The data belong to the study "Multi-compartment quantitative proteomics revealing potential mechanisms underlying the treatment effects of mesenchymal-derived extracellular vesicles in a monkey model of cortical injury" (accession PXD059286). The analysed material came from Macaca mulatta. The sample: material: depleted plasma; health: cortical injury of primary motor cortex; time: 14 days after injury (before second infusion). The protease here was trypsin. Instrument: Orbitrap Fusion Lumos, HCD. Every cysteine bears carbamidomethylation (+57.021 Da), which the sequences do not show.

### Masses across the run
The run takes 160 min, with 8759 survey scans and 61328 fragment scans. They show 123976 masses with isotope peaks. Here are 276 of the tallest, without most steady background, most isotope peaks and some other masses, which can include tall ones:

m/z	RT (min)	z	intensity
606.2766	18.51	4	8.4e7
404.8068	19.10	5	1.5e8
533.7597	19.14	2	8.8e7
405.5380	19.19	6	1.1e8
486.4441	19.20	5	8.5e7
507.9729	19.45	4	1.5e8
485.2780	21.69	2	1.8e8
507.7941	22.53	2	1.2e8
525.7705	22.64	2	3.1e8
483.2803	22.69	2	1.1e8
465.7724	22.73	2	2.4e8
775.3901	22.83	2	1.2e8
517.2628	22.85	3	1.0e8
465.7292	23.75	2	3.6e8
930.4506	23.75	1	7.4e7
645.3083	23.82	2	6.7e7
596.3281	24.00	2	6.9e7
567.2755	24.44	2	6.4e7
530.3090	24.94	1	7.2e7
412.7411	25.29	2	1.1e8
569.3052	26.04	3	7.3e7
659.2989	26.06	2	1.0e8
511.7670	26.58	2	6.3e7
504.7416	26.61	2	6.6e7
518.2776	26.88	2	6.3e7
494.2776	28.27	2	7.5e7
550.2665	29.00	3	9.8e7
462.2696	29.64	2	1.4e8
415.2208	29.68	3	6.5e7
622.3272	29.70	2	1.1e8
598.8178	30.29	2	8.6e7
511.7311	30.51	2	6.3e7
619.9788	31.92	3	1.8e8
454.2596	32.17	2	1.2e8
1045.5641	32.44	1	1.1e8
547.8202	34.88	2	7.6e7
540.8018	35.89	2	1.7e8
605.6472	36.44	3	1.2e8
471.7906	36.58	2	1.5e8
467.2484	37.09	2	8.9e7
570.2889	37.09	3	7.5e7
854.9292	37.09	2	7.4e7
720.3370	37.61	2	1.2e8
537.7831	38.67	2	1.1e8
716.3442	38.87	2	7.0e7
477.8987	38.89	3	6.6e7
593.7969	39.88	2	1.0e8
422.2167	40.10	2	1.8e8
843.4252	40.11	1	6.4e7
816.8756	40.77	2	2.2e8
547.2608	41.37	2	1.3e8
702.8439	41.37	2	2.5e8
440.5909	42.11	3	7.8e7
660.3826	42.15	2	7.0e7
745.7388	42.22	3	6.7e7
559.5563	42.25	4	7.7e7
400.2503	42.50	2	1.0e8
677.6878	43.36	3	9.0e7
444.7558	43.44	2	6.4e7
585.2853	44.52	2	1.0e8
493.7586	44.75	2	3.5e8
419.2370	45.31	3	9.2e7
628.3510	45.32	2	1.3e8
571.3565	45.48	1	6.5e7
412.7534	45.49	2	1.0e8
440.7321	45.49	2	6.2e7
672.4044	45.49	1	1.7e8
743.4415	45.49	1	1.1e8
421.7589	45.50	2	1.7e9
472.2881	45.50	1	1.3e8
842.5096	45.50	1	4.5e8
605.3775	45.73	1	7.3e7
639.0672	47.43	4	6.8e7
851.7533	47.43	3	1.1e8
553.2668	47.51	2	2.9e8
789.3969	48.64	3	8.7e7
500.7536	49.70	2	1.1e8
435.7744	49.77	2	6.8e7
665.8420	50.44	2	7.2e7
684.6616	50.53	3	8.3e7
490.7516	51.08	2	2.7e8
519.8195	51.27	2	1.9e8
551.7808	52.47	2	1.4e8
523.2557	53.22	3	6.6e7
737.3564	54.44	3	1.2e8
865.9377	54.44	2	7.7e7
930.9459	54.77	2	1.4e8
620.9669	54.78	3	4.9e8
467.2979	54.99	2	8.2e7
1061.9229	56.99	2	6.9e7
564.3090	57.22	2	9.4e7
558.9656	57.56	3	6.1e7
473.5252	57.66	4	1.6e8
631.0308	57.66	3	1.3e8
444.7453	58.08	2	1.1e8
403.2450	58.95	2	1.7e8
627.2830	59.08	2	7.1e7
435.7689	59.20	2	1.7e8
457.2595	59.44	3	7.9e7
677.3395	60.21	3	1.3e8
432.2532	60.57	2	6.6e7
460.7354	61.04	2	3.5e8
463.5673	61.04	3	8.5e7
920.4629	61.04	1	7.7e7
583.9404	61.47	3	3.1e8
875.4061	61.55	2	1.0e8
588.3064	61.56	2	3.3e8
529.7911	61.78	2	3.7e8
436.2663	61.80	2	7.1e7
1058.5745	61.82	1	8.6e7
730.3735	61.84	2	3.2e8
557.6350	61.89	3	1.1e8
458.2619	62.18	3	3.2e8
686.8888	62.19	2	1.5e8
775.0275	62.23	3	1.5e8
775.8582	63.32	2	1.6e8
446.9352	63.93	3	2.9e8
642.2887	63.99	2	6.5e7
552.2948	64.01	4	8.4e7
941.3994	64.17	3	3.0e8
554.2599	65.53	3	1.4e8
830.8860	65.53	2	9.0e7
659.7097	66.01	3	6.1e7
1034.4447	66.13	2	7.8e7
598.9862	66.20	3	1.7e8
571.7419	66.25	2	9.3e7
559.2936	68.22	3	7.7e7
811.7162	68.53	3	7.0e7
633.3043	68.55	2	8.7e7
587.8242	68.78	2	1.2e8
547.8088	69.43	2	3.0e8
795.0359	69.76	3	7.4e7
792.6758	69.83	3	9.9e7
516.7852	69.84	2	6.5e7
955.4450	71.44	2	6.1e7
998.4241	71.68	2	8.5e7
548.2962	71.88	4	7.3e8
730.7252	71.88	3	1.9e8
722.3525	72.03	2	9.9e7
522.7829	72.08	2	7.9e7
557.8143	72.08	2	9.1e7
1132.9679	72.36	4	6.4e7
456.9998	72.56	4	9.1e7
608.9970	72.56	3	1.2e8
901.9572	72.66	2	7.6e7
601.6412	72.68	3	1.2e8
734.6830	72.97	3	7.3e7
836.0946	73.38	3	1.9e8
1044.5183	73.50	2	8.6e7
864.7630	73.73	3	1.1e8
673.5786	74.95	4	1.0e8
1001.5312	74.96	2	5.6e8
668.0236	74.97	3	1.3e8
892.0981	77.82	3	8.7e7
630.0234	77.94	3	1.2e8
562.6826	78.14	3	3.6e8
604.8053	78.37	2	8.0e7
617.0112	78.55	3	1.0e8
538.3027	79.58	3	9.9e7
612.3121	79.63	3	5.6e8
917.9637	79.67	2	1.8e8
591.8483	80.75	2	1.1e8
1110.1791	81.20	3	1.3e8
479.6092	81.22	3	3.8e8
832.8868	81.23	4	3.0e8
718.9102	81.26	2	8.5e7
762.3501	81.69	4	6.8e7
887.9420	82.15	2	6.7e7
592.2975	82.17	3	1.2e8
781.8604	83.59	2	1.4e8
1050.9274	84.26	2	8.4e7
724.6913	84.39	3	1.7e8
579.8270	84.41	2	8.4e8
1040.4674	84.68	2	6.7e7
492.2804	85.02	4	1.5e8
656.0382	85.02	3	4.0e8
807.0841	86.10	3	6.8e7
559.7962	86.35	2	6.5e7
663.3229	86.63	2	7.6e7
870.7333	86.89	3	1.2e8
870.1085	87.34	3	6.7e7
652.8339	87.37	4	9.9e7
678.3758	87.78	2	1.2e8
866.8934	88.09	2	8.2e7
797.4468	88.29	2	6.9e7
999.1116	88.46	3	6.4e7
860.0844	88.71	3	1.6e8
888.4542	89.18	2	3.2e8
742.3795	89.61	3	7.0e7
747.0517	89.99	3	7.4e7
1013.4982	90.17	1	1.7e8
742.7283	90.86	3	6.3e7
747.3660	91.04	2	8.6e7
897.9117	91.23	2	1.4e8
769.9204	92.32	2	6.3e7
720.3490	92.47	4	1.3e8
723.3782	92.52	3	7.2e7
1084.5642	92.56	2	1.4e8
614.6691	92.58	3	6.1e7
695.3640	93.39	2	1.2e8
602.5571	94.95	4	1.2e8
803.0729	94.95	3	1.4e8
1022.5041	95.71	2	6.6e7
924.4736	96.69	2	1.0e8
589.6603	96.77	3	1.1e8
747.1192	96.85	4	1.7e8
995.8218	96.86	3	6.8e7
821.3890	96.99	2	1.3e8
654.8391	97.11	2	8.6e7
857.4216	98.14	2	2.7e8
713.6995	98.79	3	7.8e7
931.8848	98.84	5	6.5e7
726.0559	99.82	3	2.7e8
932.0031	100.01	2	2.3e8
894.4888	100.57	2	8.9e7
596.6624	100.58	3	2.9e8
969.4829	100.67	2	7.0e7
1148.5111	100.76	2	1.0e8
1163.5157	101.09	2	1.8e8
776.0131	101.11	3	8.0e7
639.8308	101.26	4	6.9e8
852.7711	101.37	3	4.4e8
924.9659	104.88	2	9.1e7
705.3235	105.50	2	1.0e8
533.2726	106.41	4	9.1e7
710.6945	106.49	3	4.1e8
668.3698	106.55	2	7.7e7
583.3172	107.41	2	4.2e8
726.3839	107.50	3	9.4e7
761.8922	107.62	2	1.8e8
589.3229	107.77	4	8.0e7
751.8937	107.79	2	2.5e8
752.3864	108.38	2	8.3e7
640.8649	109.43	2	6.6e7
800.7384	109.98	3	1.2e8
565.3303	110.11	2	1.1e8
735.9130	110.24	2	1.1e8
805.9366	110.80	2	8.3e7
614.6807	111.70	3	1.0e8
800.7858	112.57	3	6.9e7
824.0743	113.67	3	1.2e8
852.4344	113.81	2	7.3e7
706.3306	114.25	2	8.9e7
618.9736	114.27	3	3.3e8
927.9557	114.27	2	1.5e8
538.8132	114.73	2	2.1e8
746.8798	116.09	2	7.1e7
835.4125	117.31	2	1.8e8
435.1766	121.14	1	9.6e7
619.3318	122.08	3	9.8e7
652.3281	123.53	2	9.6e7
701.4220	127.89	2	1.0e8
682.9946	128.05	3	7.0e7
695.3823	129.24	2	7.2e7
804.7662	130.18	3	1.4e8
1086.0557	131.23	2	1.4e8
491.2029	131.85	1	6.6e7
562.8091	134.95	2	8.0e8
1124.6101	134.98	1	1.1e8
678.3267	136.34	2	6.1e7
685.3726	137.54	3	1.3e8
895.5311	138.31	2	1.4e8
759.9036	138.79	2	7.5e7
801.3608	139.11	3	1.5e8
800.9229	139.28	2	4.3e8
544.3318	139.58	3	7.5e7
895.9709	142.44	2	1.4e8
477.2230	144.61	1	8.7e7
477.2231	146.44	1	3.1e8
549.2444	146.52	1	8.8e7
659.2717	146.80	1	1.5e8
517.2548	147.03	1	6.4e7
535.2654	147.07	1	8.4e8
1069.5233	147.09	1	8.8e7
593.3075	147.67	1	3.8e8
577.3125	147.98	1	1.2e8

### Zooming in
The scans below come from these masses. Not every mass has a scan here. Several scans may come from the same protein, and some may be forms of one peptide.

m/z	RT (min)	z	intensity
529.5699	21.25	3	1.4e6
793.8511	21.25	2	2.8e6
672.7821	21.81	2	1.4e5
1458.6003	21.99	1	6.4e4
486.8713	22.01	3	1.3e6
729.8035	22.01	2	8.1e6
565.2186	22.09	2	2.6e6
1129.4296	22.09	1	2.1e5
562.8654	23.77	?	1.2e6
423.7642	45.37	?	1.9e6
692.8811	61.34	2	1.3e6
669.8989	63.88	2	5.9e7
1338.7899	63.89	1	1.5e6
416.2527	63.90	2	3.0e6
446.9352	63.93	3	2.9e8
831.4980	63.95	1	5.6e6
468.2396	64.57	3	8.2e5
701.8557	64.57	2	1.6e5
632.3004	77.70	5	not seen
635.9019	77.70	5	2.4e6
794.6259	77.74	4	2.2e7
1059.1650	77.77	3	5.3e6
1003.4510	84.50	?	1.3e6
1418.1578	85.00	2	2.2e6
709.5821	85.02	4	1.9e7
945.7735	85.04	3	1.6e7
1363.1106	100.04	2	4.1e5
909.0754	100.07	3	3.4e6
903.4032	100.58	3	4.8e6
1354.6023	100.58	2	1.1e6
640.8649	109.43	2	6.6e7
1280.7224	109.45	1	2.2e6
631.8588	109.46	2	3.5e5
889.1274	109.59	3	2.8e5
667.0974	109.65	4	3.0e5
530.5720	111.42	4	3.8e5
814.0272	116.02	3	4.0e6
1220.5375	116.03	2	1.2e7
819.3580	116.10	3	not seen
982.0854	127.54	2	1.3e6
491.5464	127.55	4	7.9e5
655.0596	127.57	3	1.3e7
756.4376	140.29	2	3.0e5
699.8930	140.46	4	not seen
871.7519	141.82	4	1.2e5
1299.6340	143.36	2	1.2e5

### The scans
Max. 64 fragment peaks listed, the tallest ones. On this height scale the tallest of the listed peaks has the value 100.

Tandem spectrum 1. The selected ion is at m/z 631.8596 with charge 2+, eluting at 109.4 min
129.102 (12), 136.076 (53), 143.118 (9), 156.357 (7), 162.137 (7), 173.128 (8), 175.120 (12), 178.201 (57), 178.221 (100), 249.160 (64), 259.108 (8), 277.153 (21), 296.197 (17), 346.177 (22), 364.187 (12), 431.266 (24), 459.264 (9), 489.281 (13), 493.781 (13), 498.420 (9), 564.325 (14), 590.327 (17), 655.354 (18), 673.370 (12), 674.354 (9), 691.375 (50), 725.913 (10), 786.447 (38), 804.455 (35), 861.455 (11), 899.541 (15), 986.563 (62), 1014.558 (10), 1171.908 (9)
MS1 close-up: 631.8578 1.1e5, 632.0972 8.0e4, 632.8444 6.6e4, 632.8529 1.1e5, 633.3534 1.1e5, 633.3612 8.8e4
Annotated peaks: none made
Peptide candidates: none found

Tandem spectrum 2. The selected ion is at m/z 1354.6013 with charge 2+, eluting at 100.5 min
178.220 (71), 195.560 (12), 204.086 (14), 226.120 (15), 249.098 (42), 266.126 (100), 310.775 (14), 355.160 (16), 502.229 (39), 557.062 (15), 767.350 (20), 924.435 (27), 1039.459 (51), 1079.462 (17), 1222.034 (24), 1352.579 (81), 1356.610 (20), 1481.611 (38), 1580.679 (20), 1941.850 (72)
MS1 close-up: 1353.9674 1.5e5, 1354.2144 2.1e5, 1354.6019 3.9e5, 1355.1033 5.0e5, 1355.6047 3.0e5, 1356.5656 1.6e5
Annotated peaks: 226.12 internal QP | 249.10 b2-NH3 | 266.13 b2 | 355.16 internal PQE | 502.23 internal PQEF | 767.35 b6 | 924.44 y7 | 1039.46 y8 | 1222.03 y20++ | 1352.58 y11 | 1356.61 b11 | 1481.61 y12 | 1580.68 y13 | 1941.85 y16
Peptide candidates:
#1 HQPQEFPTYVEPTN[Deamidated]DEICEAFR, 0.90

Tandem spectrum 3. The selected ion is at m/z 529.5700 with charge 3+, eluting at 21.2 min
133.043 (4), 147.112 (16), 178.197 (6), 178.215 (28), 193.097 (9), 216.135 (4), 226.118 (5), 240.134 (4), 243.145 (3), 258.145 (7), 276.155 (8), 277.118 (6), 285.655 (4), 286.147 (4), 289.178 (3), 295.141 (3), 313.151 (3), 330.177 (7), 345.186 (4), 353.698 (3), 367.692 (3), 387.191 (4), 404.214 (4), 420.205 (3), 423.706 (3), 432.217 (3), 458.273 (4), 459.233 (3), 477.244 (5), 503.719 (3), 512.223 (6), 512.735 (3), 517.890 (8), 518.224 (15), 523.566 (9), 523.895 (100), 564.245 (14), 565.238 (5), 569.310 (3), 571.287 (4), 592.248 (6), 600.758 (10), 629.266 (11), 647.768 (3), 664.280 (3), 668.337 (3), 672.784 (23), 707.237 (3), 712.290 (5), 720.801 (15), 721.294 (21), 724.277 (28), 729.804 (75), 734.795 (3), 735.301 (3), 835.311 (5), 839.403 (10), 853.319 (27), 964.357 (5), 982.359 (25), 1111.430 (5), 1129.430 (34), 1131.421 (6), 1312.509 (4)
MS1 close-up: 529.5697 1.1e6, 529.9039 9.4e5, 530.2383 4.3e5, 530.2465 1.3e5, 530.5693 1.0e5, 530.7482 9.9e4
Annotated peaks: 133.04 imm. C(cam) | 147.11 y1 | 216.14 internal SK | 226.12 b2-NH3 | 243.15 b2 | 258.15 y2-H2O | 276.16 y2 | 277.12 internal FE | 313.15 b3-NH3 | 330.18 b3 | 367.69 b6++ | 387.19 y3-NH3 | 404.21 y3 | 423.71 b7-NH3++ | 432.22 b7++ | 458.27 b4 | 477.24 internal NSKF | 503.72 b8-NH3++ | 523.57 precursor-H2O+++ | 523.90 precursor-NH3+++ | 564.25 y4 | 592.25 b9++ | 629.27 y9++ | 647.77 b10-NH3++ | 672.78 y10++ | 712.29 b11-NH3++ | 720.80 b11++ | 721.29 y11-NH3++ | 724.28 y5 | 729.80 y11++ | 835.31 y6-H2O | 853.32 y6 | 964.36 y7-H2O | 982.36 y7 | 1129.43 y8
Peptide candidates:
#1 KNSKFEECCQEK, 0.99

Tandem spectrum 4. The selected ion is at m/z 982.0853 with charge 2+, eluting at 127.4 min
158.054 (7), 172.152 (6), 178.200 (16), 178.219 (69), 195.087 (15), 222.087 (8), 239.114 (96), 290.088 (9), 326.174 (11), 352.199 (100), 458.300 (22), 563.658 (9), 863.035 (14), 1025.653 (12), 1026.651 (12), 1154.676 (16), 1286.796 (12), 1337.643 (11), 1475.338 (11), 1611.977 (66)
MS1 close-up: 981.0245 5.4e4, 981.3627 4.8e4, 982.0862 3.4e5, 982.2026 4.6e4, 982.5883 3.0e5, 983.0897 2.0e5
Annotated peaks: 239.11 b2 | 326.17 internal PEV | 352.20 b3 | 458.30 y4 | 863.04 y15++ | 1026.65 y9 | 1611.98 y14
Peptide candidates:
#1 THLPEVFLVKVLEPTLK, 0.90

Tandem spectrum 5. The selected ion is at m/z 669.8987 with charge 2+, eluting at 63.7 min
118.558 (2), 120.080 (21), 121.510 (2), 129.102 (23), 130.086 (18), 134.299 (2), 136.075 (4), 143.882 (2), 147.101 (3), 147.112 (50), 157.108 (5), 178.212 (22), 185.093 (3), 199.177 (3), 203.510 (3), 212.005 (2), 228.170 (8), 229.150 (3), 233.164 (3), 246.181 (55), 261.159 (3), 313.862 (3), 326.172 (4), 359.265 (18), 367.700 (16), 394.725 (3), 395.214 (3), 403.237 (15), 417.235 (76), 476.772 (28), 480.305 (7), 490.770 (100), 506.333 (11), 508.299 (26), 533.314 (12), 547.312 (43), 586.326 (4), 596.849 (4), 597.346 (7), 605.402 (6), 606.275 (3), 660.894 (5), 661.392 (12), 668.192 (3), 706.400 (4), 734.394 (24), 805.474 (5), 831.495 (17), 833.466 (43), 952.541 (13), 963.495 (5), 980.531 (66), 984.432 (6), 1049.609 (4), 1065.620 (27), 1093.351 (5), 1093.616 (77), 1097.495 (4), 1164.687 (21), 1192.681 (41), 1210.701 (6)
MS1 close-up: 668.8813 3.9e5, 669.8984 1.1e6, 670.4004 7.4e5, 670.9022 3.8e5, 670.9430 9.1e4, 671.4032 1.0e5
Annotated peaks: 120.08 imm. F | 129.10 y1-H2O | 130.09 y1-NH3 | 147.11 y1 | 228.17 y2-H2O | 233.16 internal FL-CO | 246.18 y2 | 261.16 internal FL | 326.17 internal PEV | 359.27 y3 | 367.70 b6++ | 395.21 b3 | 417.24 b7++ | 480.31 a4 | 490.77 b8++ | 506.33 y4 | 508.30 b4 | 547.31 b9++ | 586.33 internal PEVFL | 596.85 b10++ | 605.40 y5 | 660.89 precursor-H2O++ | 706.40 a6 | 734.39 b6 | 831.50 y7 | 833.47 b7 | 952.54 a8 | 963.50 b8-NH3 | 980.53 b8 | 1065.62 a9 | 1093.62 b9 | 1164.69 y10-H2O | 1192.68 b10
Peptide candidates:
#1 RTHLPEVFLVK, 0.99

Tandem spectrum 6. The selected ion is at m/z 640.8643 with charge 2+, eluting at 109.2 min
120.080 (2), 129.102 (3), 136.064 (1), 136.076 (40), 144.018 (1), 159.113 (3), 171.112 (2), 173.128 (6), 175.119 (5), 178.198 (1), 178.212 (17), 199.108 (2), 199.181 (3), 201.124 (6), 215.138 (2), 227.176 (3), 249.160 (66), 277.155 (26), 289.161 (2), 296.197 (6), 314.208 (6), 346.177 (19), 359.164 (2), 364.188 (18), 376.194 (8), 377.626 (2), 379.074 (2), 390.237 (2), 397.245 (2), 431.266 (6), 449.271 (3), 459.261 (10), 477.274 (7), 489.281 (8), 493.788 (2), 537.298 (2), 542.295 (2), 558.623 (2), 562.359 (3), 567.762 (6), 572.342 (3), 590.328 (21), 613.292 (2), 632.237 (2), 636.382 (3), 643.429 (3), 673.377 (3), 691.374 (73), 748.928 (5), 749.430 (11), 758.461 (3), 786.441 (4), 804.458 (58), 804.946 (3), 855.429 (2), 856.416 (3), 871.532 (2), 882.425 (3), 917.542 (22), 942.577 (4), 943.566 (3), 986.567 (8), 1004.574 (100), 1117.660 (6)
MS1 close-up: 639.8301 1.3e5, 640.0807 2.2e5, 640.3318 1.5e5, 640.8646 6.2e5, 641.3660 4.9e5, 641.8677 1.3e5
Annotated peaks: 136.08 imm. Y | 173.13 internal LS-CO | 175.12 y1 | 199.18 internal LL-CO | 201.12 internal LS | 215.14 internal LT | 227.18 internal LL | 249.16 a2 | 277.16 b2 | 289.16 y2 | 296.20 internal LSL-H2O | 314.21 internal LSL | 346.18 b3-H2O | 359.16 y3-NH3 | 364.19 b3 | 376.19 y3 | 459.26 b4-H2O | 477.27 b4 | 489.28 y4 | 493.79 y9-H2O++ | 572.34 b5-H2O | 590.33 y5 | 691.37 y6 | 786.44 y7-H2O | 804.46 y7 | 917.54 y8 | 986.57 y9-H2O | 1004.57 y9 | 1117.66 y10
Peptide candidates:
#1 YLSLLTTLSNR, 0.99

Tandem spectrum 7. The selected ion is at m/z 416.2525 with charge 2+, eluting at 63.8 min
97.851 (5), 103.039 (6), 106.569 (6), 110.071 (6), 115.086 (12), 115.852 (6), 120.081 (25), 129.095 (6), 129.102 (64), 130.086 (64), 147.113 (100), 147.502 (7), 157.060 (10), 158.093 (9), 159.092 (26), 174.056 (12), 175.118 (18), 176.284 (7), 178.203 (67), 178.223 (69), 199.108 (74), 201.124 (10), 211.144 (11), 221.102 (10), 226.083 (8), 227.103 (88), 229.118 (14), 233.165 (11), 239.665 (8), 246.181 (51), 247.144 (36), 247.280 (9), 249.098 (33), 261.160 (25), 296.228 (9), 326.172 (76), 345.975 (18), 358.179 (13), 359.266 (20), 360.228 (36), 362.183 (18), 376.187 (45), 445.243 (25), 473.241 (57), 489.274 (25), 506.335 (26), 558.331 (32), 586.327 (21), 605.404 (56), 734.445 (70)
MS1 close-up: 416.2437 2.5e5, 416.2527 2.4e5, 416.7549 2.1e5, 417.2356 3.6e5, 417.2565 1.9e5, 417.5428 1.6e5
Relative to scan 5, this peptide measures about 507.29 Da lighter. The two peak together, so the shorter may have broken off the longer in the ion source. Recurring here: scan 5's y1, y2, y3, y4 and y5. Shifted by that mass: that scan's b6 to 227.10 (b2 here), b7 to 326.17 (b3 here), b8 to 473.24 (b4 here), b9 to 586.33 (b5 here).
Annotated peaks: 120.08 imm. F | 129.10 y1-H2O | 130.09 y1-NH3 | 147.11 y1 | 199.11 a2 | 201.12 internal EV-CO | 227.10 b2 | 229.12 internal EV | 233.17 internal FL-CO | 246.18 y2 | 247.14 internal VF | 261.16 internal FL | 326.17 b3 | 358.18 internal EVF-H2O | 359.27 y3 | 360.23 internal VFL | 376.19 internal EVF | 445.24 a4 | 473.24 b4 | 489.27 internal EVFL | 506.34 y4 | 558.33 a5 | 586.33 b5 | 605.40 y5 | 734.45 y6
Peptide candidates:
#1 PEVFLVK, 0.99

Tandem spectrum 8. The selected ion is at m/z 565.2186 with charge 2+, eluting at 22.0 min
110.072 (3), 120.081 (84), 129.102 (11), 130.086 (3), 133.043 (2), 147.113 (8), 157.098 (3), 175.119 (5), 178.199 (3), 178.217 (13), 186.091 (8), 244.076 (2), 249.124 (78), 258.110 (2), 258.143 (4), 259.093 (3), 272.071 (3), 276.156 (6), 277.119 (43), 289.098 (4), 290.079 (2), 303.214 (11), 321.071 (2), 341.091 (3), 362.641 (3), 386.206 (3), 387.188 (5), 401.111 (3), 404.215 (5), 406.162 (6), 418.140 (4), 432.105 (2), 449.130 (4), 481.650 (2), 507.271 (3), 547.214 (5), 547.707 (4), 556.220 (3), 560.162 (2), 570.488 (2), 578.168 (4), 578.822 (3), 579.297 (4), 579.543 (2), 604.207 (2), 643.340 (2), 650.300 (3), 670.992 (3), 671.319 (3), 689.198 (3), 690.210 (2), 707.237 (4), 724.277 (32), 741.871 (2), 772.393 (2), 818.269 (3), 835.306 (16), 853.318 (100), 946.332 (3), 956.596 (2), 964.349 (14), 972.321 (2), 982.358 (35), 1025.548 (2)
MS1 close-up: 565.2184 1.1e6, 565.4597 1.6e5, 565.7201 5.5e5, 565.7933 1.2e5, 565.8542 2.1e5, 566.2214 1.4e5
Relative to scan 3, the neutral mass is about 457.27 Da lighter. Shared peaks include that scan's y1, y2, y3, y5, y6 and y7.
Annotated peaks: 120.08 imm. F | 129.10 y1-H2O | 130.09 y1-NH3 | 133.04 imm. C(cam) | 147.11 y1 | 249.12 a2 | 258.11 internal QE | 258.14 y2-H2O | 259.09 internal EE | 272.07 internal EC-H2O | 276.16 y2 | 277.12 b2 | 289.10 internal CQ | 290.08 internal EC | 321.07 internal CC | 362.64 y5++ | 386.21 y3-H2O | 387.19 y3-NH3 | 404.22 y3 | 406.16 b3 | 418.14 internal CQE | 449.13 internal CCQ | 547.21 y4-NH3 | 556.22 precursor-H2O++ | 578.17 internal ECCQ | 724.28 y5 | 835.31 y6-H2O | 853.32 y6 | 964.35 y7-H2O | 982.36 y7
Peptide candidates:
#1 FEECCQEK, 0.99

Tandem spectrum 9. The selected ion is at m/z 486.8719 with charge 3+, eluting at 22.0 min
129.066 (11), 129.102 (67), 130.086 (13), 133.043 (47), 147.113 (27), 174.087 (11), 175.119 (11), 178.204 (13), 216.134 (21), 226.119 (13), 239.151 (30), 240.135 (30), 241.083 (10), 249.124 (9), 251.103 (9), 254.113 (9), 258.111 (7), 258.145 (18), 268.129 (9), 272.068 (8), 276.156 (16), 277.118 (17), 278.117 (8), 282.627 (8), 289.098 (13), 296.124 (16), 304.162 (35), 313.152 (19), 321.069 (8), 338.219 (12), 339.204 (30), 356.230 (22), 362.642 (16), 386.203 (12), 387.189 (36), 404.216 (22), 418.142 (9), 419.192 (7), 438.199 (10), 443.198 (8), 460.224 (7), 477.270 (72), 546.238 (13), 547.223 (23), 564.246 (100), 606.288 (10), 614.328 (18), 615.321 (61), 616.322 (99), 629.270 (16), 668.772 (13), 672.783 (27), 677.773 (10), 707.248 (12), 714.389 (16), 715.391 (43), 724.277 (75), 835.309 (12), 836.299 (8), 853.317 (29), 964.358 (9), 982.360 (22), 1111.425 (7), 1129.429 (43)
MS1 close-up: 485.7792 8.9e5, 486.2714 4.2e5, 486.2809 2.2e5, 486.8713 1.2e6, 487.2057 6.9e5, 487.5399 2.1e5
Compared with scan 3, this peptide measures about 128.09 Da lighter. The peaks in common include that scan's y3, y4, y5, y6, y7, y8, y9++ and y10++.
Annotated peaks: 129.10 y1-H2O | 130.09 y1-NH3 | 133.04 imm. C(cam) | 147.11 y1 | 174.09 a2 | 216.13 internal SK | 249.12 internal FE-CO | 258.11 internal QE | 258.15 y2-H2O | 276.16 y2 | 277.12 internal FE | 282.63 y4++ | 289.10 internal CQ | 313.15 b3-NH3 | 321.07 internal CC | 362.64 y5++ | 386.20 y3-H2O | 387.19 y3-NH3 | 404.22 y3 | 418.14 internal CQE | 460.22 b4-NH3 | 546.24 y4-H2O | 547.22 y4-NH3 | 564.25 y4 | 606.29 b5 | 629.27 y9++ | 672.78 y10++ | 707.25 y5-NH3 | 724.28 y5 | 835.31 y6-H2O | 836.30 y6-NH3 | 853.32 y6 | 964.36 y7-H2O | 982.36 y7 | 1111.43 y8-H2O | 1129.43 y8
Peptide candidates:
#1 NSKFEECCQEK, 0.99

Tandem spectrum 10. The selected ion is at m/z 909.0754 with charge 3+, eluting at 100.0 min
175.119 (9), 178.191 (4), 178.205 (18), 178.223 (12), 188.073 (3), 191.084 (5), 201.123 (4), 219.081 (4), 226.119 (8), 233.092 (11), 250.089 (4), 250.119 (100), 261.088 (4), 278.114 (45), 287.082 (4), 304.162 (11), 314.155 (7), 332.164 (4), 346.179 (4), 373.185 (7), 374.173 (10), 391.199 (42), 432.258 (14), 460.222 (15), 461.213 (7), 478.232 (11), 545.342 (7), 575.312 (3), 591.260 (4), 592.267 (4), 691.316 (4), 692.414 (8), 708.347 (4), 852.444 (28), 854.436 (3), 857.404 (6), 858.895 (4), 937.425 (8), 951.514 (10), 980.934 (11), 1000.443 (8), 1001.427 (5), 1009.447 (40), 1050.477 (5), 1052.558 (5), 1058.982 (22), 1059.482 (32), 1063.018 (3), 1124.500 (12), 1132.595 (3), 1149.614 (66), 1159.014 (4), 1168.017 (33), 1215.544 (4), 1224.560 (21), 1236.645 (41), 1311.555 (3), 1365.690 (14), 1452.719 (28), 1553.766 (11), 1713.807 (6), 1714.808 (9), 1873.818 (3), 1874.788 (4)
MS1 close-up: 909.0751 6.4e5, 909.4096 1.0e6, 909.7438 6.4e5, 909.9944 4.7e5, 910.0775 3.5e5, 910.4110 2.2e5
Annotated peaks: 175.12 y1 | 191.08 internal SM-CO | 201.12 internal LS | 219.08 internal SM | 250.12 a2 | 261.09 b2-NH3 | 278.11 b2 | 304.16 y2 | 314.16 internal LSM-H2O | 332.16 internal LSM | 373.19 b3-H2O | 374.17 b3-NH3 | 391.20 b3 | 432.26 y3 | 460.22 b4-H2O | 478.23 b4 | 545.34 y4 | 575.31 y9++ | 591.26 b5-H2O | 691.32 b6-NH3 | 692.41 y5 | 708.35 b6 | 852.44 y6 | 857.40 y14++ | 937.43 y15++ | 951.51 y7 | 980.93 y16++ | 1000.44 y17-H2O++ | 1009.45 y17++ | 1050.48 y18-NH3++ | 1052.56 y8 | 1058.98 y18++ | 1059.48 y18++ isotope | 1124.50 y19++ | 1132.60 y9-NH3 | 1149.61 y9 | 1159.01 y20-H2O++ | 1168.02 y20++ | 1215.54 y21-H2O++ | 1224.56 y21++ | 1236.65 y10 | 1365.69 y11 | 1452.72 y12 | 1553.77 y13 | 1713.81 y14 | 1714.81 y14 isotope | 1873.82 y15
Peptide candidates:
#1 NYLSMVGSCCTSESPTVCFLKER, 0.99

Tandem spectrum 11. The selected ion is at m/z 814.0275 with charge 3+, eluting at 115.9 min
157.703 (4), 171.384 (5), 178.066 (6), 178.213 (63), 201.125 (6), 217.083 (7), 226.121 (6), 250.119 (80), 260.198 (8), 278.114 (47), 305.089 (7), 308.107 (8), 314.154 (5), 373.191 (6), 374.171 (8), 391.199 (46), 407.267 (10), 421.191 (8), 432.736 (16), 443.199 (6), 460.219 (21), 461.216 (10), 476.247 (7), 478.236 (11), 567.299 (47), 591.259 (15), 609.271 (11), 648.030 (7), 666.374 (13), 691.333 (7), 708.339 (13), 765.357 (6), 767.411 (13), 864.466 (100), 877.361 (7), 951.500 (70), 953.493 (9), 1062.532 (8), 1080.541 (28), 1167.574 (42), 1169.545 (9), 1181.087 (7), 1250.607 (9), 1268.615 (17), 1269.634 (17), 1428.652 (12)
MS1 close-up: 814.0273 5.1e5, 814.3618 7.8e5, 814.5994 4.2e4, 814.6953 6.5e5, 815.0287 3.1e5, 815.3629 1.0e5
Against scan 10, the neutral mass is about 285.14 Da lighter. Shared peaks include scan 10's b2, b3, b4 and b6. Shifted by that mass: that scan's y4 to 260.20 (y2 here), y5 to 407.27 (y3 here), y6 to 567.30 (y4 here), y7 to 666.37 (y5 here), y8 to 767.41 (y6 here).
Annotated peaks: 201.13 internal LS | 217.08 internal SE | 250.12 a2 | 260.20 y2 | 278.11 b2 | 305.09 internal GSC | 308.11 internal CF | 373.19 b3-H2O | 374.17 b3-NH3 | 391.20 b3 | 407.27 y3 | 421.19 internal CFL | 432.74 y7++ | 460.22 b4-H2O | 476.25 y8++ | 478.24 b4 | 567.30 y4 | 591.26 b5-H2O | 609.27 b5 | 666.37 y5 | 708.34 b6 | 765.36 b7 | 767.41 y6 | 864.47 y7 | 951.50 y8 | 1062.53 y9-H2O | 1080.54 y9 | 1167.57 y10 | 1250.61 y11-H2O | 1268.62 y11 | 1428.65 y12
Peptide candidates:
#1 NYLSMVGSCCTSESPTVCFLK, 0.99

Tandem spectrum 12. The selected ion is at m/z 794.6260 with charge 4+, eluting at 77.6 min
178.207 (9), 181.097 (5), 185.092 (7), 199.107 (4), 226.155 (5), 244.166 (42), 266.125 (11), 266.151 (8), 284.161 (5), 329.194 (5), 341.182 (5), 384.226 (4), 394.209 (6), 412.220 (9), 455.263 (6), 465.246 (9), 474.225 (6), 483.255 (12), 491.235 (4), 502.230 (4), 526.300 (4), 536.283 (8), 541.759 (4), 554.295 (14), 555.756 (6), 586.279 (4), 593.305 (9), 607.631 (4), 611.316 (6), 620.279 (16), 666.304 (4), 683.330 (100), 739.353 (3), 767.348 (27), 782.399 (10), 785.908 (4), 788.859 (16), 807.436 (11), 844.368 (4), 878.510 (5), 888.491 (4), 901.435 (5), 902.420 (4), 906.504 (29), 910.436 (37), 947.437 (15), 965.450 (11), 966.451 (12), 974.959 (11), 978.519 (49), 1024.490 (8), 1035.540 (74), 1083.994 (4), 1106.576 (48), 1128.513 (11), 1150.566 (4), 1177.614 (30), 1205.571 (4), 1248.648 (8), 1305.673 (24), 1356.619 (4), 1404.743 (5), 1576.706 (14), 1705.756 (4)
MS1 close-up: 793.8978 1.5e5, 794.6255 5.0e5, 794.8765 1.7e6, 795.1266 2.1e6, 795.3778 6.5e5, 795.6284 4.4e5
Against scan 2, this peptide measures about 467.29 Da heavier. Shared peaks include scan 2's b2, b6 and b11.
Annotated peaks: 181.10 internal PT-H2O | 199.11 internal PT | 226.16 y2-H2O | 244.17 y2 | 266.13 b2 | 341.18 y3-H2O | 474.23 b8-H2O++ | 491.24 b4 | 502.23 internal PQEF | 555.76 b9-H2O++ | 620.28 b5 | 683.33 y17+++ | 739.35 a6 | 767.35 b6 | 901.44 y15-H2O++ | 910.44 y15++ | 947.44 b8-H2O | 965.45 b8 | 966.45 y16-NH3++ | 974.96 y16++ | 1024.49 y17++ | 1128.51 b9 | 1150.57 y9 | 1356.62 b11
Peptide candidates:
#1 HQPQEFPTYVEPTNDEICEAFRKDPK, 0.90

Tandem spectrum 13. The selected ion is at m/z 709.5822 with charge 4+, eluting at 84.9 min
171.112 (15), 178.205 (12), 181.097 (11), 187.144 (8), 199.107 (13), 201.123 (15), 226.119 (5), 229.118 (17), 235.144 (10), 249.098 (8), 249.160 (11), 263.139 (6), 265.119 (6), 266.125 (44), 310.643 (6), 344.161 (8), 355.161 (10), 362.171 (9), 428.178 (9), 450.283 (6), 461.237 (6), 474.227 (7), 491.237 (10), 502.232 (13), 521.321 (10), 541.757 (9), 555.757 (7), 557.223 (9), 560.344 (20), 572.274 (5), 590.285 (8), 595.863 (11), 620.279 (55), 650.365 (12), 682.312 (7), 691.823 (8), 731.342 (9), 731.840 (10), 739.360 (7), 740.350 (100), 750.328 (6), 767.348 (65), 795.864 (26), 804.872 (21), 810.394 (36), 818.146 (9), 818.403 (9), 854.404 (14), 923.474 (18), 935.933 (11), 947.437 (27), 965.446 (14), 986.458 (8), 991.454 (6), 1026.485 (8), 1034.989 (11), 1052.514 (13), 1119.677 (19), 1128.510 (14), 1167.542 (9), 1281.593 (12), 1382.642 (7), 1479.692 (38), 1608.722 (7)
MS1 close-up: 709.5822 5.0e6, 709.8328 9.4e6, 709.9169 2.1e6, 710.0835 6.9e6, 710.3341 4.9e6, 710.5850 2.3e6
Compared with scan 12, this peptide measures about 340.18 Da lighter. Recurring here: that scan's b2, b4, b5, b6, b8 and b9. Shifted by that mass, divided by the ion's charge: scan 12's y9 to 810.39 (y6 here), y15++ to 740.35 (y12++ here), y16++ to 804.87 (y13++ here), y17++ to 854.40 (y14++ here).
Annotated peaks: 171.11 internal PT-CO | 181.10 internal PT-H2O | 199.11 internal PT | 201.12 internal VE-CO | 226.12 internal QP | 229.12 internal VE | 235.14 internal YV-CO | 249.10 b2-NH3 | 263.14 internal YV | 265.12 internal TY | 266.13 b2 | 310.64 b5++ | 344.16 internal PTY-H2O | 355.16 internal PQE | 362.17 internal PTY | 428.18 internal PTND | 450.28 y3 | 461.24 internal PTYV | 474.23 b8-H2O++ | 491.24 b4 | 502.23 internal PQEF | 521.32 y4 | 555.76 b9-H2O++ | 557.22 internal PTNDE | 590.29 internal PTYVE | 620.28 b5 | 650.37 y5 | 691.82 y11++ | 731.34 y12-H2O++ | 731.84 y12-NH3++ | 740.35 y12++ | 750.33 b6-NH3 | 767.35 b6 | 795.86 y13-H2O++ | 804.87 y13++ | 810.39 y6 | 854.40 y14++ | 923.47 y7 | 935.93 y15++ | 947.44 b8-H2O | 965.45 b8 | 986.46 y16++ | 1034.99 y17++ | 1052.51 y8 | 1128.51 b9 | 1167.54 y9 | 1281.59 y10 | 1382.64 y11 | 1479.69 y12 | 1608.72 y13
Peptide candidates:
#1 HQPQEFPTYVEPTNDEICEAFRK, 0.99

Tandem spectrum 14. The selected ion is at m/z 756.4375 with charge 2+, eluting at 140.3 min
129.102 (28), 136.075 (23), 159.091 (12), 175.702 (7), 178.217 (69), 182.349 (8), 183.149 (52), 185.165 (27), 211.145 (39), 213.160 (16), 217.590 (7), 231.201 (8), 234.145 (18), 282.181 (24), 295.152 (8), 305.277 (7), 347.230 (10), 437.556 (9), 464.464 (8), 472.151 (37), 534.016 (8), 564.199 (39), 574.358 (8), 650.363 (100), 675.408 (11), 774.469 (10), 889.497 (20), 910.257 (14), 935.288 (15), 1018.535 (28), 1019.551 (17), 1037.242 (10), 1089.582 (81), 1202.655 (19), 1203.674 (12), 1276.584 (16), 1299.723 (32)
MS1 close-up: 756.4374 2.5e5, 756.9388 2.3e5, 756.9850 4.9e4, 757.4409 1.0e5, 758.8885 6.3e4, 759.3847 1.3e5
Annotated peaks: 129.10 y1-H2O | 183.15 internal LP-CO | 185.17 a2 | 211.15 internal LP | 213.16 b2 | 234.15 y2 | 282.18 internal PLA | 347.23 y3 | 574.36 y5 | 650.36 y12++ | 675.41 y6 | 774.47 y7 | 889.50 y8 | 1018.54 y9 | 1089.58 y10 | 1202.66 y11 | 1299.72 y12
Peptide candidates:
#1 VLPLAEDVTNILSK, 0.99

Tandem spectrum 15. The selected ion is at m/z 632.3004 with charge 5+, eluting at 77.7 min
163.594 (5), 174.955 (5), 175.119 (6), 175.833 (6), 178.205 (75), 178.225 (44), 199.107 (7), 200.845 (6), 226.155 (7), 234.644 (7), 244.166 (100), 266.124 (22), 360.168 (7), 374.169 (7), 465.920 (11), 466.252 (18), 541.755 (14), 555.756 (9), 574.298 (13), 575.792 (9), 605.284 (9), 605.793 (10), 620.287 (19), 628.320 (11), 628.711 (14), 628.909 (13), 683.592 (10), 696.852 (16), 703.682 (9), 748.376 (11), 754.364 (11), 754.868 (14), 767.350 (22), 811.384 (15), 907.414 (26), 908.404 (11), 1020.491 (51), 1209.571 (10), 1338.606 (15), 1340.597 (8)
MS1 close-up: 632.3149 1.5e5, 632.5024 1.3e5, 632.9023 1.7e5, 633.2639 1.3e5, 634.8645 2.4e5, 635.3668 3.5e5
Annotated peaks: 226.16 y2-H2O | 244.17 y2 | 266.12 b2 | 374.17 internal EFP | 555.76 b9++ | 575.79 y9++ | 605.28 b10++ | 620.29 b5 | 696.85 y11++ | 754.36 y12++ | 754.87 y12++ isotope | 767.35 b6 | 811.38 y13++ | 1209.57 b10 | 1338.61 b11
Peptide candidates:
#1 HQPQEFPT[Dehydrated]YVEPTNDEICEAFRKDPK, 0.35

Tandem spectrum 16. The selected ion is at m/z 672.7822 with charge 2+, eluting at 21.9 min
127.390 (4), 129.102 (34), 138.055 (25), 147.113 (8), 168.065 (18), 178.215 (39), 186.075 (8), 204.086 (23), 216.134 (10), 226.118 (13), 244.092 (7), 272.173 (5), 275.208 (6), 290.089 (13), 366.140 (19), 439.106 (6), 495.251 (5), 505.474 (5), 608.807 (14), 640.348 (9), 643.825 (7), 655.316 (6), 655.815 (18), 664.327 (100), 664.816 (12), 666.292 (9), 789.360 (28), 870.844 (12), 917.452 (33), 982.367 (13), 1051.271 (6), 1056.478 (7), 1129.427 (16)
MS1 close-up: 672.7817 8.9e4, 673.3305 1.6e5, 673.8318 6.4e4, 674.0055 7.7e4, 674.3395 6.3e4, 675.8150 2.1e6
Relative to scan 9, this peptide measures about 114.04 Da lighter. Shared peaks include that scan's y1, y7 and y8.
Annotated peaks: 129.10 y1-H2O | 147.11 y1 | 216.13 b2 | 982.37 y7 | 1129.43 y8
Peptide candidates:
#1 SKFEECCQEK, 0.80

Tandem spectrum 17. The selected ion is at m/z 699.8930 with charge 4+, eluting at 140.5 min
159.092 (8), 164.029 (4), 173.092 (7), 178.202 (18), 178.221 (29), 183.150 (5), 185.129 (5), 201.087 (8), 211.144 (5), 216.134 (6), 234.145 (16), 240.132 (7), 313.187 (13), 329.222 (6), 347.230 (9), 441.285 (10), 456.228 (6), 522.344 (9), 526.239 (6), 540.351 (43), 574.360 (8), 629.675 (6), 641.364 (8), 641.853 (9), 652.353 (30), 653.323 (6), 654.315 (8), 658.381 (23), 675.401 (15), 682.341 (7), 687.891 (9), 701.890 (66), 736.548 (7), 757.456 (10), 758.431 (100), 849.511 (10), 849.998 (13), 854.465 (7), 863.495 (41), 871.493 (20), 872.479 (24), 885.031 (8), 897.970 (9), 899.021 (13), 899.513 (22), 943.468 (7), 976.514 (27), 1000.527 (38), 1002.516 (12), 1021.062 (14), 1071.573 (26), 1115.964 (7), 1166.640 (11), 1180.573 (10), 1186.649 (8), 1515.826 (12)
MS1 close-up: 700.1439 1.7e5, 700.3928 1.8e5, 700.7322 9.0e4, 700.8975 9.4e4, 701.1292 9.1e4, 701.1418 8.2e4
Relative to scan 14, the neutral mass is about 1284.68 Da heavier. Shared peaks include scan 14's y2, y3, y5 and y6.
Annotated peaks: 173.09 internal TA | 183.15 internal LP-CO | 185.13 b2 | 201.09 internal AE | 211.14 internal LP | 216.13 y2-H2O | 234.15 y2 | 313.19 b3 | 329.22 y3-H2O | 347.23 y3 | 441.29 b4 | 522.34 b5-H2O | 540.35 b5 | 574.36 y5 | 641.36 y12++ | 652.35 b12++ | 658.38 y6-NH3 | 675.40 y6 | 701.89 b13++ | 757.46 y7-NH3 | 758.43 b14++ | 854.47 y8-NH3 | 863.50 b16++ | 871.49 y8 | 899.02 b17++ | 1000.53 y9 | 1021.06 y19-H2O++ | 1071.57 y10 | 1166.64 b11
Peptide candidates:
#1 LAQKVPTADLEHVLPLAED[Dehydrated]VTNILSK, 0.80

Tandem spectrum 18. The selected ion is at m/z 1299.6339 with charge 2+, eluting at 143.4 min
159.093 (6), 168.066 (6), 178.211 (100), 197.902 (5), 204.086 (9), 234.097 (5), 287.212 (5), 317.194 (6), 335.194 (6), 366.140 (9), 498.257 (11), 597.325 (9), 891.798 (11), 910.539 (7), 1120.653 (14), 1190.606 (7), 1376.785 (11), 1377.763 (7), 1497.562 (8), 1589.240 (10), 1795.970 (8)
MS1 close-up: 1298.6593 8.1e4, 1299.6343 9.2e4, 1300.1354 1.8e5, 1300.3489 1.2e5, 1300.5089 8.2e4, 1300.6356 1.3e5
Annotated peaks: 159.09 imm. W | 498.26 y4 | 597.33 y5 | 910.54 y8 | 1120.65 y10 | 1376.79 y13
Peptide candidates:
#1 FMWEYSTNYGQAPLSLLVSYTK, 0.60

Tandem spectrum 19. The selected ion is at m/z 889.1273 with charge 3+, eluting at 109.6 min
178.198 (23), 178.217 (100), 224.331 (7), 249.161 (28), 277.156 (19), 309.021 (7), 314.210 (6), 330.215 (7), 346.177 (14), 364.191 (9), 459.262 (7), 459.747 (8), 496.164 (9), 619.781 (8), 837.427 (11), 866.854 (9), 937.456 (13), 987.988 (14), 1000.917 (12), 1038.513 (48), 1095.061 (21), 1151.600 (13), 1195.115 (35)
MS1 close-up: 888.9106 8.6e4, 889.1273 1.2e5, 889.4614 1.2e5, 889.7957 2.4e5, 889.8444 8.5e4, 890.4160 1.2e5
Annotated peaks: 249.16 a2 | 277.16 b2 | 314.21 internal LSL | 346.18 b3-H2O | 364.19 b3 | 459.26 b4-H2O | 937.46 y16++ | 987.99 y17++ | 1038.51 y18++ | 1095.06 y19++ | 1151.60 y20++ | 1195.12 y21++
Peptide candidates:
#1 YLSLLTTLSNRVCSQYAAYGEKK, 0.90

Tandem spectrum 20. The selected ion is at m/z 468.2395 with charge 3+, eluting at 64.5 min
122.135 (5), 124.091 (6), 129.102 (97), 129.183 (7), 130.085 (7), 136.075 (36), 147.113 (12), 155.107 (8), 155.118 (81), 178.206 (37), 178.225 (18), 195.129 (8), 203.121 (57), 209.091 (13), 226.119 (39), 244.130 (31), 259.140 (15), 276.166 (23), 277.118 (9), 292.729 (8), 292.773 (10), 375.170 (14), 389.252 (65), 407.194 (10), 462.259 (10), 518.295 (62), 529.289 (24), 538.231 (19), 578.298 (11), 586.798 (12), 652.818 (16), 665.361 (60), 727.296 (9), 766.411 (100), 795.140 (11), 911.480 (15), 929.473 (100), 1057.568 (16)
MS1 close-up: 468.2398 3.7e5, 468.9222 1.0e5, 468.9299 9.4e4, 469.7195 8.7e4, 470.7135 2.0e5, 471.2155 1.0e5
Annotated peaks: 136.08 imm. Y | 195.13 y3++ | 203.12 a2 | 244.13 internal DK | 259.14 y2-NH3 | 276.17 y2 | 277.12 internal FE | 375.17 internal MDK | 389.25 y3 | 407.19 internal DKY | 518.30 y4 | 529.29 y8++ | 538.23 internal MDKY | 586.80 y9++ | 665.36 y5 | 766.41 y6 | 929.47 y7 | 1057.57 y8
Peptide candidates:
#1 VMDKYTFELSR[Methyl], 0.90

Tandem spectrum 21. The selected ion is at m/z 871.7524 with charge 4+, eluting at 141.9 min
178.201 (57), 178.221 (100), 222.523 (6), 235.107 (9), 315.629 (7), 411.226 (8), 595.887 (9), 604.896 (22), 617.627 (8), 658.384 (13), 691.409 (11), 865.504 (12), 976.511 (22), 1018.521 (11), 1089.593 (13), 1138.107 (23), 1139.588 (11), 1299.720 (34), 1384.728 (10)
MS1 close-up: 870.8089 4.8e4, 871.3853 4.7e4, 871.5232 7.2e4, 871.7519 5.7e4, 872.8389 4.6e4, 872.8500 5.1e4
Annotated peaks: 411.23 b4-NH3 | 595.89 b11-H2O++ | 604.90 b11++ | 658.38 y6-NH3 | 865.50 b24+++ | 1089.59 y10 | 1138.11 y21++ | 1299.72 y12
Peptide candidates:
#1 LSNLIKLAQKVPTADLEHVLPLAEDVTNILSK selected as M+1, 0.60

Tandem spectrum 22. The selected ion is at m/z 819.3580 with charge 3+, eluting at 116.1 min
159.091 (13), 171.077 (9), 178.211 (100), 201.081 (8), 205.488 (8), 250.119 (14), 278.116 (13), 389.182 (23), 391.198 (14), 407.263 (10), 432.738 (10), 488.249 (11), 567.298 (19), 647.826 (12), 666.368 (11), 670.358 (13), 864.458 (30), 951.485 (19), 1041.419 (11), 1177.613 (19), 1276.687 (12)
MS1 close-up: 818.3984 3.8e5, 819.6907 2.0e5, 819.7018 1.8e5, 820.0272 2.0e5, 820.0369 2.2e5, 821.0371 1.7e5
Relative to scan 11, the neutral mass is about 15.99 Da heavier. The peaks in common include that scan's b2, b3, y3, y4, y5, y7, y7++ and y8.
Annotated peaks: 250.12 a2 | 278.12 b2 | 391.20 b3 | 407.26 y3 | 432.74 y7++ | 567.30 y4 | 666.37 y5 | 864.46 y7 | 951.49 y8
Peptide candidates:
#1 NYLSM[Oxidation]VGSCCTSESPTVCFLK, 0.90

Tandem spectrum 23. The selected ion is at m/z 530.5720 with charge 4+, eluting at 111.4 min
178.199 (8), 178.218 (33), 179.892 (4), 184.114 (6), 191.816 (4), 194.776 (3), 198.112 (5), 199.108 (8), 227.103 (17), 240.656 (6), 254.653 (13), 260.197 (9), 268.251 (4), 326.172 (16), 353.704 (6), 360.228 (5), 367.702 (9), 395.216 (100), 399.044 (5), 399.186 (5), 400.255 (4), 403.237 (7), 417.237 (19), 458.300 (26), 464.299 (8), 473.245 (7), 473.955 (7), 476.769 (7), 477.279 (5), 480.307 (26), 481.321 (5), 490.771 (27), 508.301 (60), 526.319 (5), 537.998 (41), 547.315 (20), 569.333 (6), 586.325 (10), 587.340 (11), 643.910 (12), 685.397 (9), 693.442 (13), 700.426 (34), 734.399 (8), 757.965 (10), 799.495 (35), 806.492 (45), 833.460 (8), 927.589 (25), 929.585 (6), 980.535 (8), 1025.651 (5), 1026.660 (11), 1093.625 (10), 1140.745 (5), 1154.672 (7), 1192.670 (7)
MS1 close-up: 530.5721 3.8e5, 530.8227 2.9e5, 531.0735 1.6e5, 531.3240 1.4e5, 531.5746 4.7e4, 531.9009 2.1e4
Relative to scan 4, this peptide measures about 156.10 Da heavier. The peaks in common include that scan's y4 and y9. Moved by the same mass: scan 4's b2 to 395.22 (b3 here), b3 to 508.30 (b4 here).
Annotated peaks: 198.11 b3++ | 199.11 internal PT | 227.10 internal PE | 254.65 b4++ | 260.20 y2 | 326.17 internal PEV | 360.23 internal VFL | 367.70 b6++ | 395.22 b3 | 400.26 y7++ | 417.24 b7++ | 458.30 y4 | 464.30 y8++ | 473.25 internal PEVF | 473.96 b12+++ | 480.31 a4 | 490.77 b8++ | 508.30 b4 | 526.32 precursor-NH3++++ | 538.00 y14+++ | 547.32 b9++ | 569.33 y5-H2O | 586.33 internal PEVFL | 587.34 y5 | 643.91 y11++ | 685.40 internal PEVFLV | 693.44 y12++ | 700.43 y6 | 734.40 b6 | 757.97 y13++ | 799.50 y7 | 806.49 y14++ | 833.46 b7 | 927.59 y8 | 980.54 b8 | 1026.66 y9 | 1093.63 b9
Peptide candidates:
#1 RTHLPEVFLVKVLEPTLK, 0.99

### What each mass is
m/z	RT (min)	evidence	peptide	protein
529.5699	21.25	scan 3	KNSKFEECCQEK	Vitamin D-binding protein (G7MT44)
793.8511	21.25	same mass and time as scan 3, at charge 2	KNSKFEECCQEK	Vitamin D-binding protein (G7MT44)
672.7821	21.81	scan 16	SKFEECCQEK (uncertain)	Vitamin D-binding protein (G7MT44), if the peptide is right
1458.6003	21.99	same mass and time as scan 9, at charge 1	NSKFEECCQEK	Vitamin D-binding protein (G7MT44)
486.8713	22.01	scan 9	NSKFEECCQEK	Vitamin D-binding protein (G7MT44)
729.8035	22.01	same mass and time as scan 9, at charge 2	NSKFEECCQEK	Vitamin D-binding protein (G7MT44)
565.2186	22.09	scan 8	FEECCQEK	Vitamin D-binding protein (G7MT44)
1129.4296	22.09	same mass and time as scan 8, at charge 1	FEECCQEK	Vitamin D-binding protein (G7MT44)
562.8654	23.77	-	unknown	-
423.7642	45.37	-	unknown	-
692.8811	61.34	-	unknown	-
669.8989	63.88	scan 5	RTHLPEVFLVK	Vitamin D-binding protein (G7MT44)
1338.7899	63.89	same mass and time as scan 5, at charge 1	RTHLPEVFLVK	Vitamin D-binding protein (G7MT44)
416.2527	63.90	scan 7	PEVFLVK	Vitamin D-binding protein (G7MT44)
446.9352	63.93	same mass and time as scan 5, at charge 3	RTHLPEVFLVK	Vitamin D-binding protein (G7MT44)
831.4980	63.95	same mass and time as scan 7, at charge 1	PEVFLVK	Vitamin D-binding protein (G7MT44)
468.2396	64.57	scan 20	VMDKYTFELSR[Methyl]	Vitamin D-binding protein (G7MT44)
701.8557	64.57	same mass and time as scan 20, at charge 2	VMDKYTFELSR[Methyl]	Vitamin D-binding protein (G7MT44)
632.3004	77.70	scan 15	HQPQEFPT[Dehydrated]YVEPTNDEICEAFRKDPK (only a guess)	Vitamin D-binding protein (G7MT44), if the peptide is right
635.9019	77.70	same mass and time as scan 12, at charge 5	HQPQEFPTYVEPTNDEICEAFRKDPK	Vitamin D-binding protein (G7MT44)
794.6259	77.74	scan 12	HQPQEFPTYVEPTNDEICEAFRKDPK	Vitamin D-binding protein (G7MT44)
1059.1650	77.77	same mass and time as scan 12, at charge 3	HQPQEFPTYVEPTNDEICEAFRKDPK	Vitamin D-binding protein (G7MT44)
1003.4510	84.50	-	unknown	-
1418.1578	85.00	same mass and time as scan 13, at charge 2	HQPQEFPTYVEPTNDEICEAFRK	Vitamin D-binding protein (G7MT44)
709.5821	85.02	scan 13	HQPQEFPTYVEPTNDEICEAFRK	Vitamin D-binding protein (G7MT44)
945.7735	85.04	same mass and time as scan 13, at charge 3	HQPQEFPTYVEPTNDEICEAFRK	Vitamin D-binding protein (G7MT44)
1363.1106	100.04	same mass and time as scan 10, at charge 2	NYLSMVGSCCTSESPTVCFLKER	Vitamin D-binding protein (G7MT44)
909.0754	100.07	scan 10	NYLSMVGSCCTSESPTVCFLKER	Vitamin D-binding protein (G7MT44)
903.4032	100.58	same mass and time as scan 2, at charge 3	HQPQEFPTYVEPTN[Deamidated]DEICEAFR	Vitamin D-binding protein (G7MT44)
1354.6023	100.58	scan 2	HQPQEFPTYVEPTN[Deamidated]DEICEAFR	Vitamin D-binding protein (G7MT44)
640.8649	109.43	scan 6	YLSLLTTLSNR	Vitamin D-binding protein (G7MT44)
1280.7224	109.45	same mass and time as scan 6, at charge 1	YLSLLTTLSNR	Vitamin D-binding protein (G7MT44)
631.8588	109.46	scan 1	unknown	-
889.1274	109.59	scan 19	YLSLLTTLSNRVCSQYAAYGEKK	Vitamin D-binding protein (G7MT44)
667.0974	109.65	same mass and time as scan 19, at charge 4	YLSLLTTLSNRVCSQYAAYGEKK	Vitamin D-binding protein (G7MT44)
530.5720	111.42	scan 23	RTHLPEVFLVKVLEPTLK	Vitamin D-binding protein (G7MT44)
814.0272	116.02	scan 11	NYLSMVGSCCTSESPTVCFLK	Vitamin D-binding protein (G7MT44)
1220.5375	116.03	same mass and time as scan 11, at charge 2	NYLSMVGSCCTSESPTVCFLK	Vitamin D-binding protein (G7MT44)
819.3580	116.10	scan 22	NYLSM[Oxidation]VGSCCTSESPTVCFLK	Vitamin D-binding protein (G7MT44)
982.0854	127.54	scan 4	THLPEVFLVKVLEPTLK	Vitamin D-binding protein (G7MT44)
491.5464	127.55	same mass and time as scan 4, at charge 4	THLPEVFLVKVLEPTLK	Vitamin D-binding protein (G7MT44)
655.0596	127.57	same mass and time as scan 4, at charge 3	THLPEVFLVKVLEPTLK	Vitamin D-binding protein (G7MT44)
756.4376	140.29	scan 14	VLPLAEDVTNILSK	Vitamin D-binding protein (G7MT44)
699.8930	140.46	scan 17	LAQKVPTADLEHVLPLAED[Dehydrated]VTNILSK (uncertain)	Vitamin D-binding protein (G7MT44), if the peptide is right
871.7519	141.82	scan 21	LSNLIKLAQKVPTADLEHVLPLAEDVTNILSK selected as M+1 (uncertain)	Vitamin D-binding protein (G7MT44), if the peptide is right
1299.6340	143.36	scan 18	FMWEYSTNYGQAPLSLLVSYTK (uncertain)	Vitamin D-binding protein (G7MT44), if the peptide is right

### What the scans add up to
- Scans 2, 3, 4, 5, 6, 7, 8, 9, 10, 11, 12, 13, 14, 19, 20, 22 and 23: 16 peptides of Vitamin D-binding protein (GC, G7MT44). These scans cover residues 144-169, 197-219, 224-246, 267-280, 308-319 and 358-386 of its 490 residues. Scans 15, 16, 17, 18 and 21 may belong here too.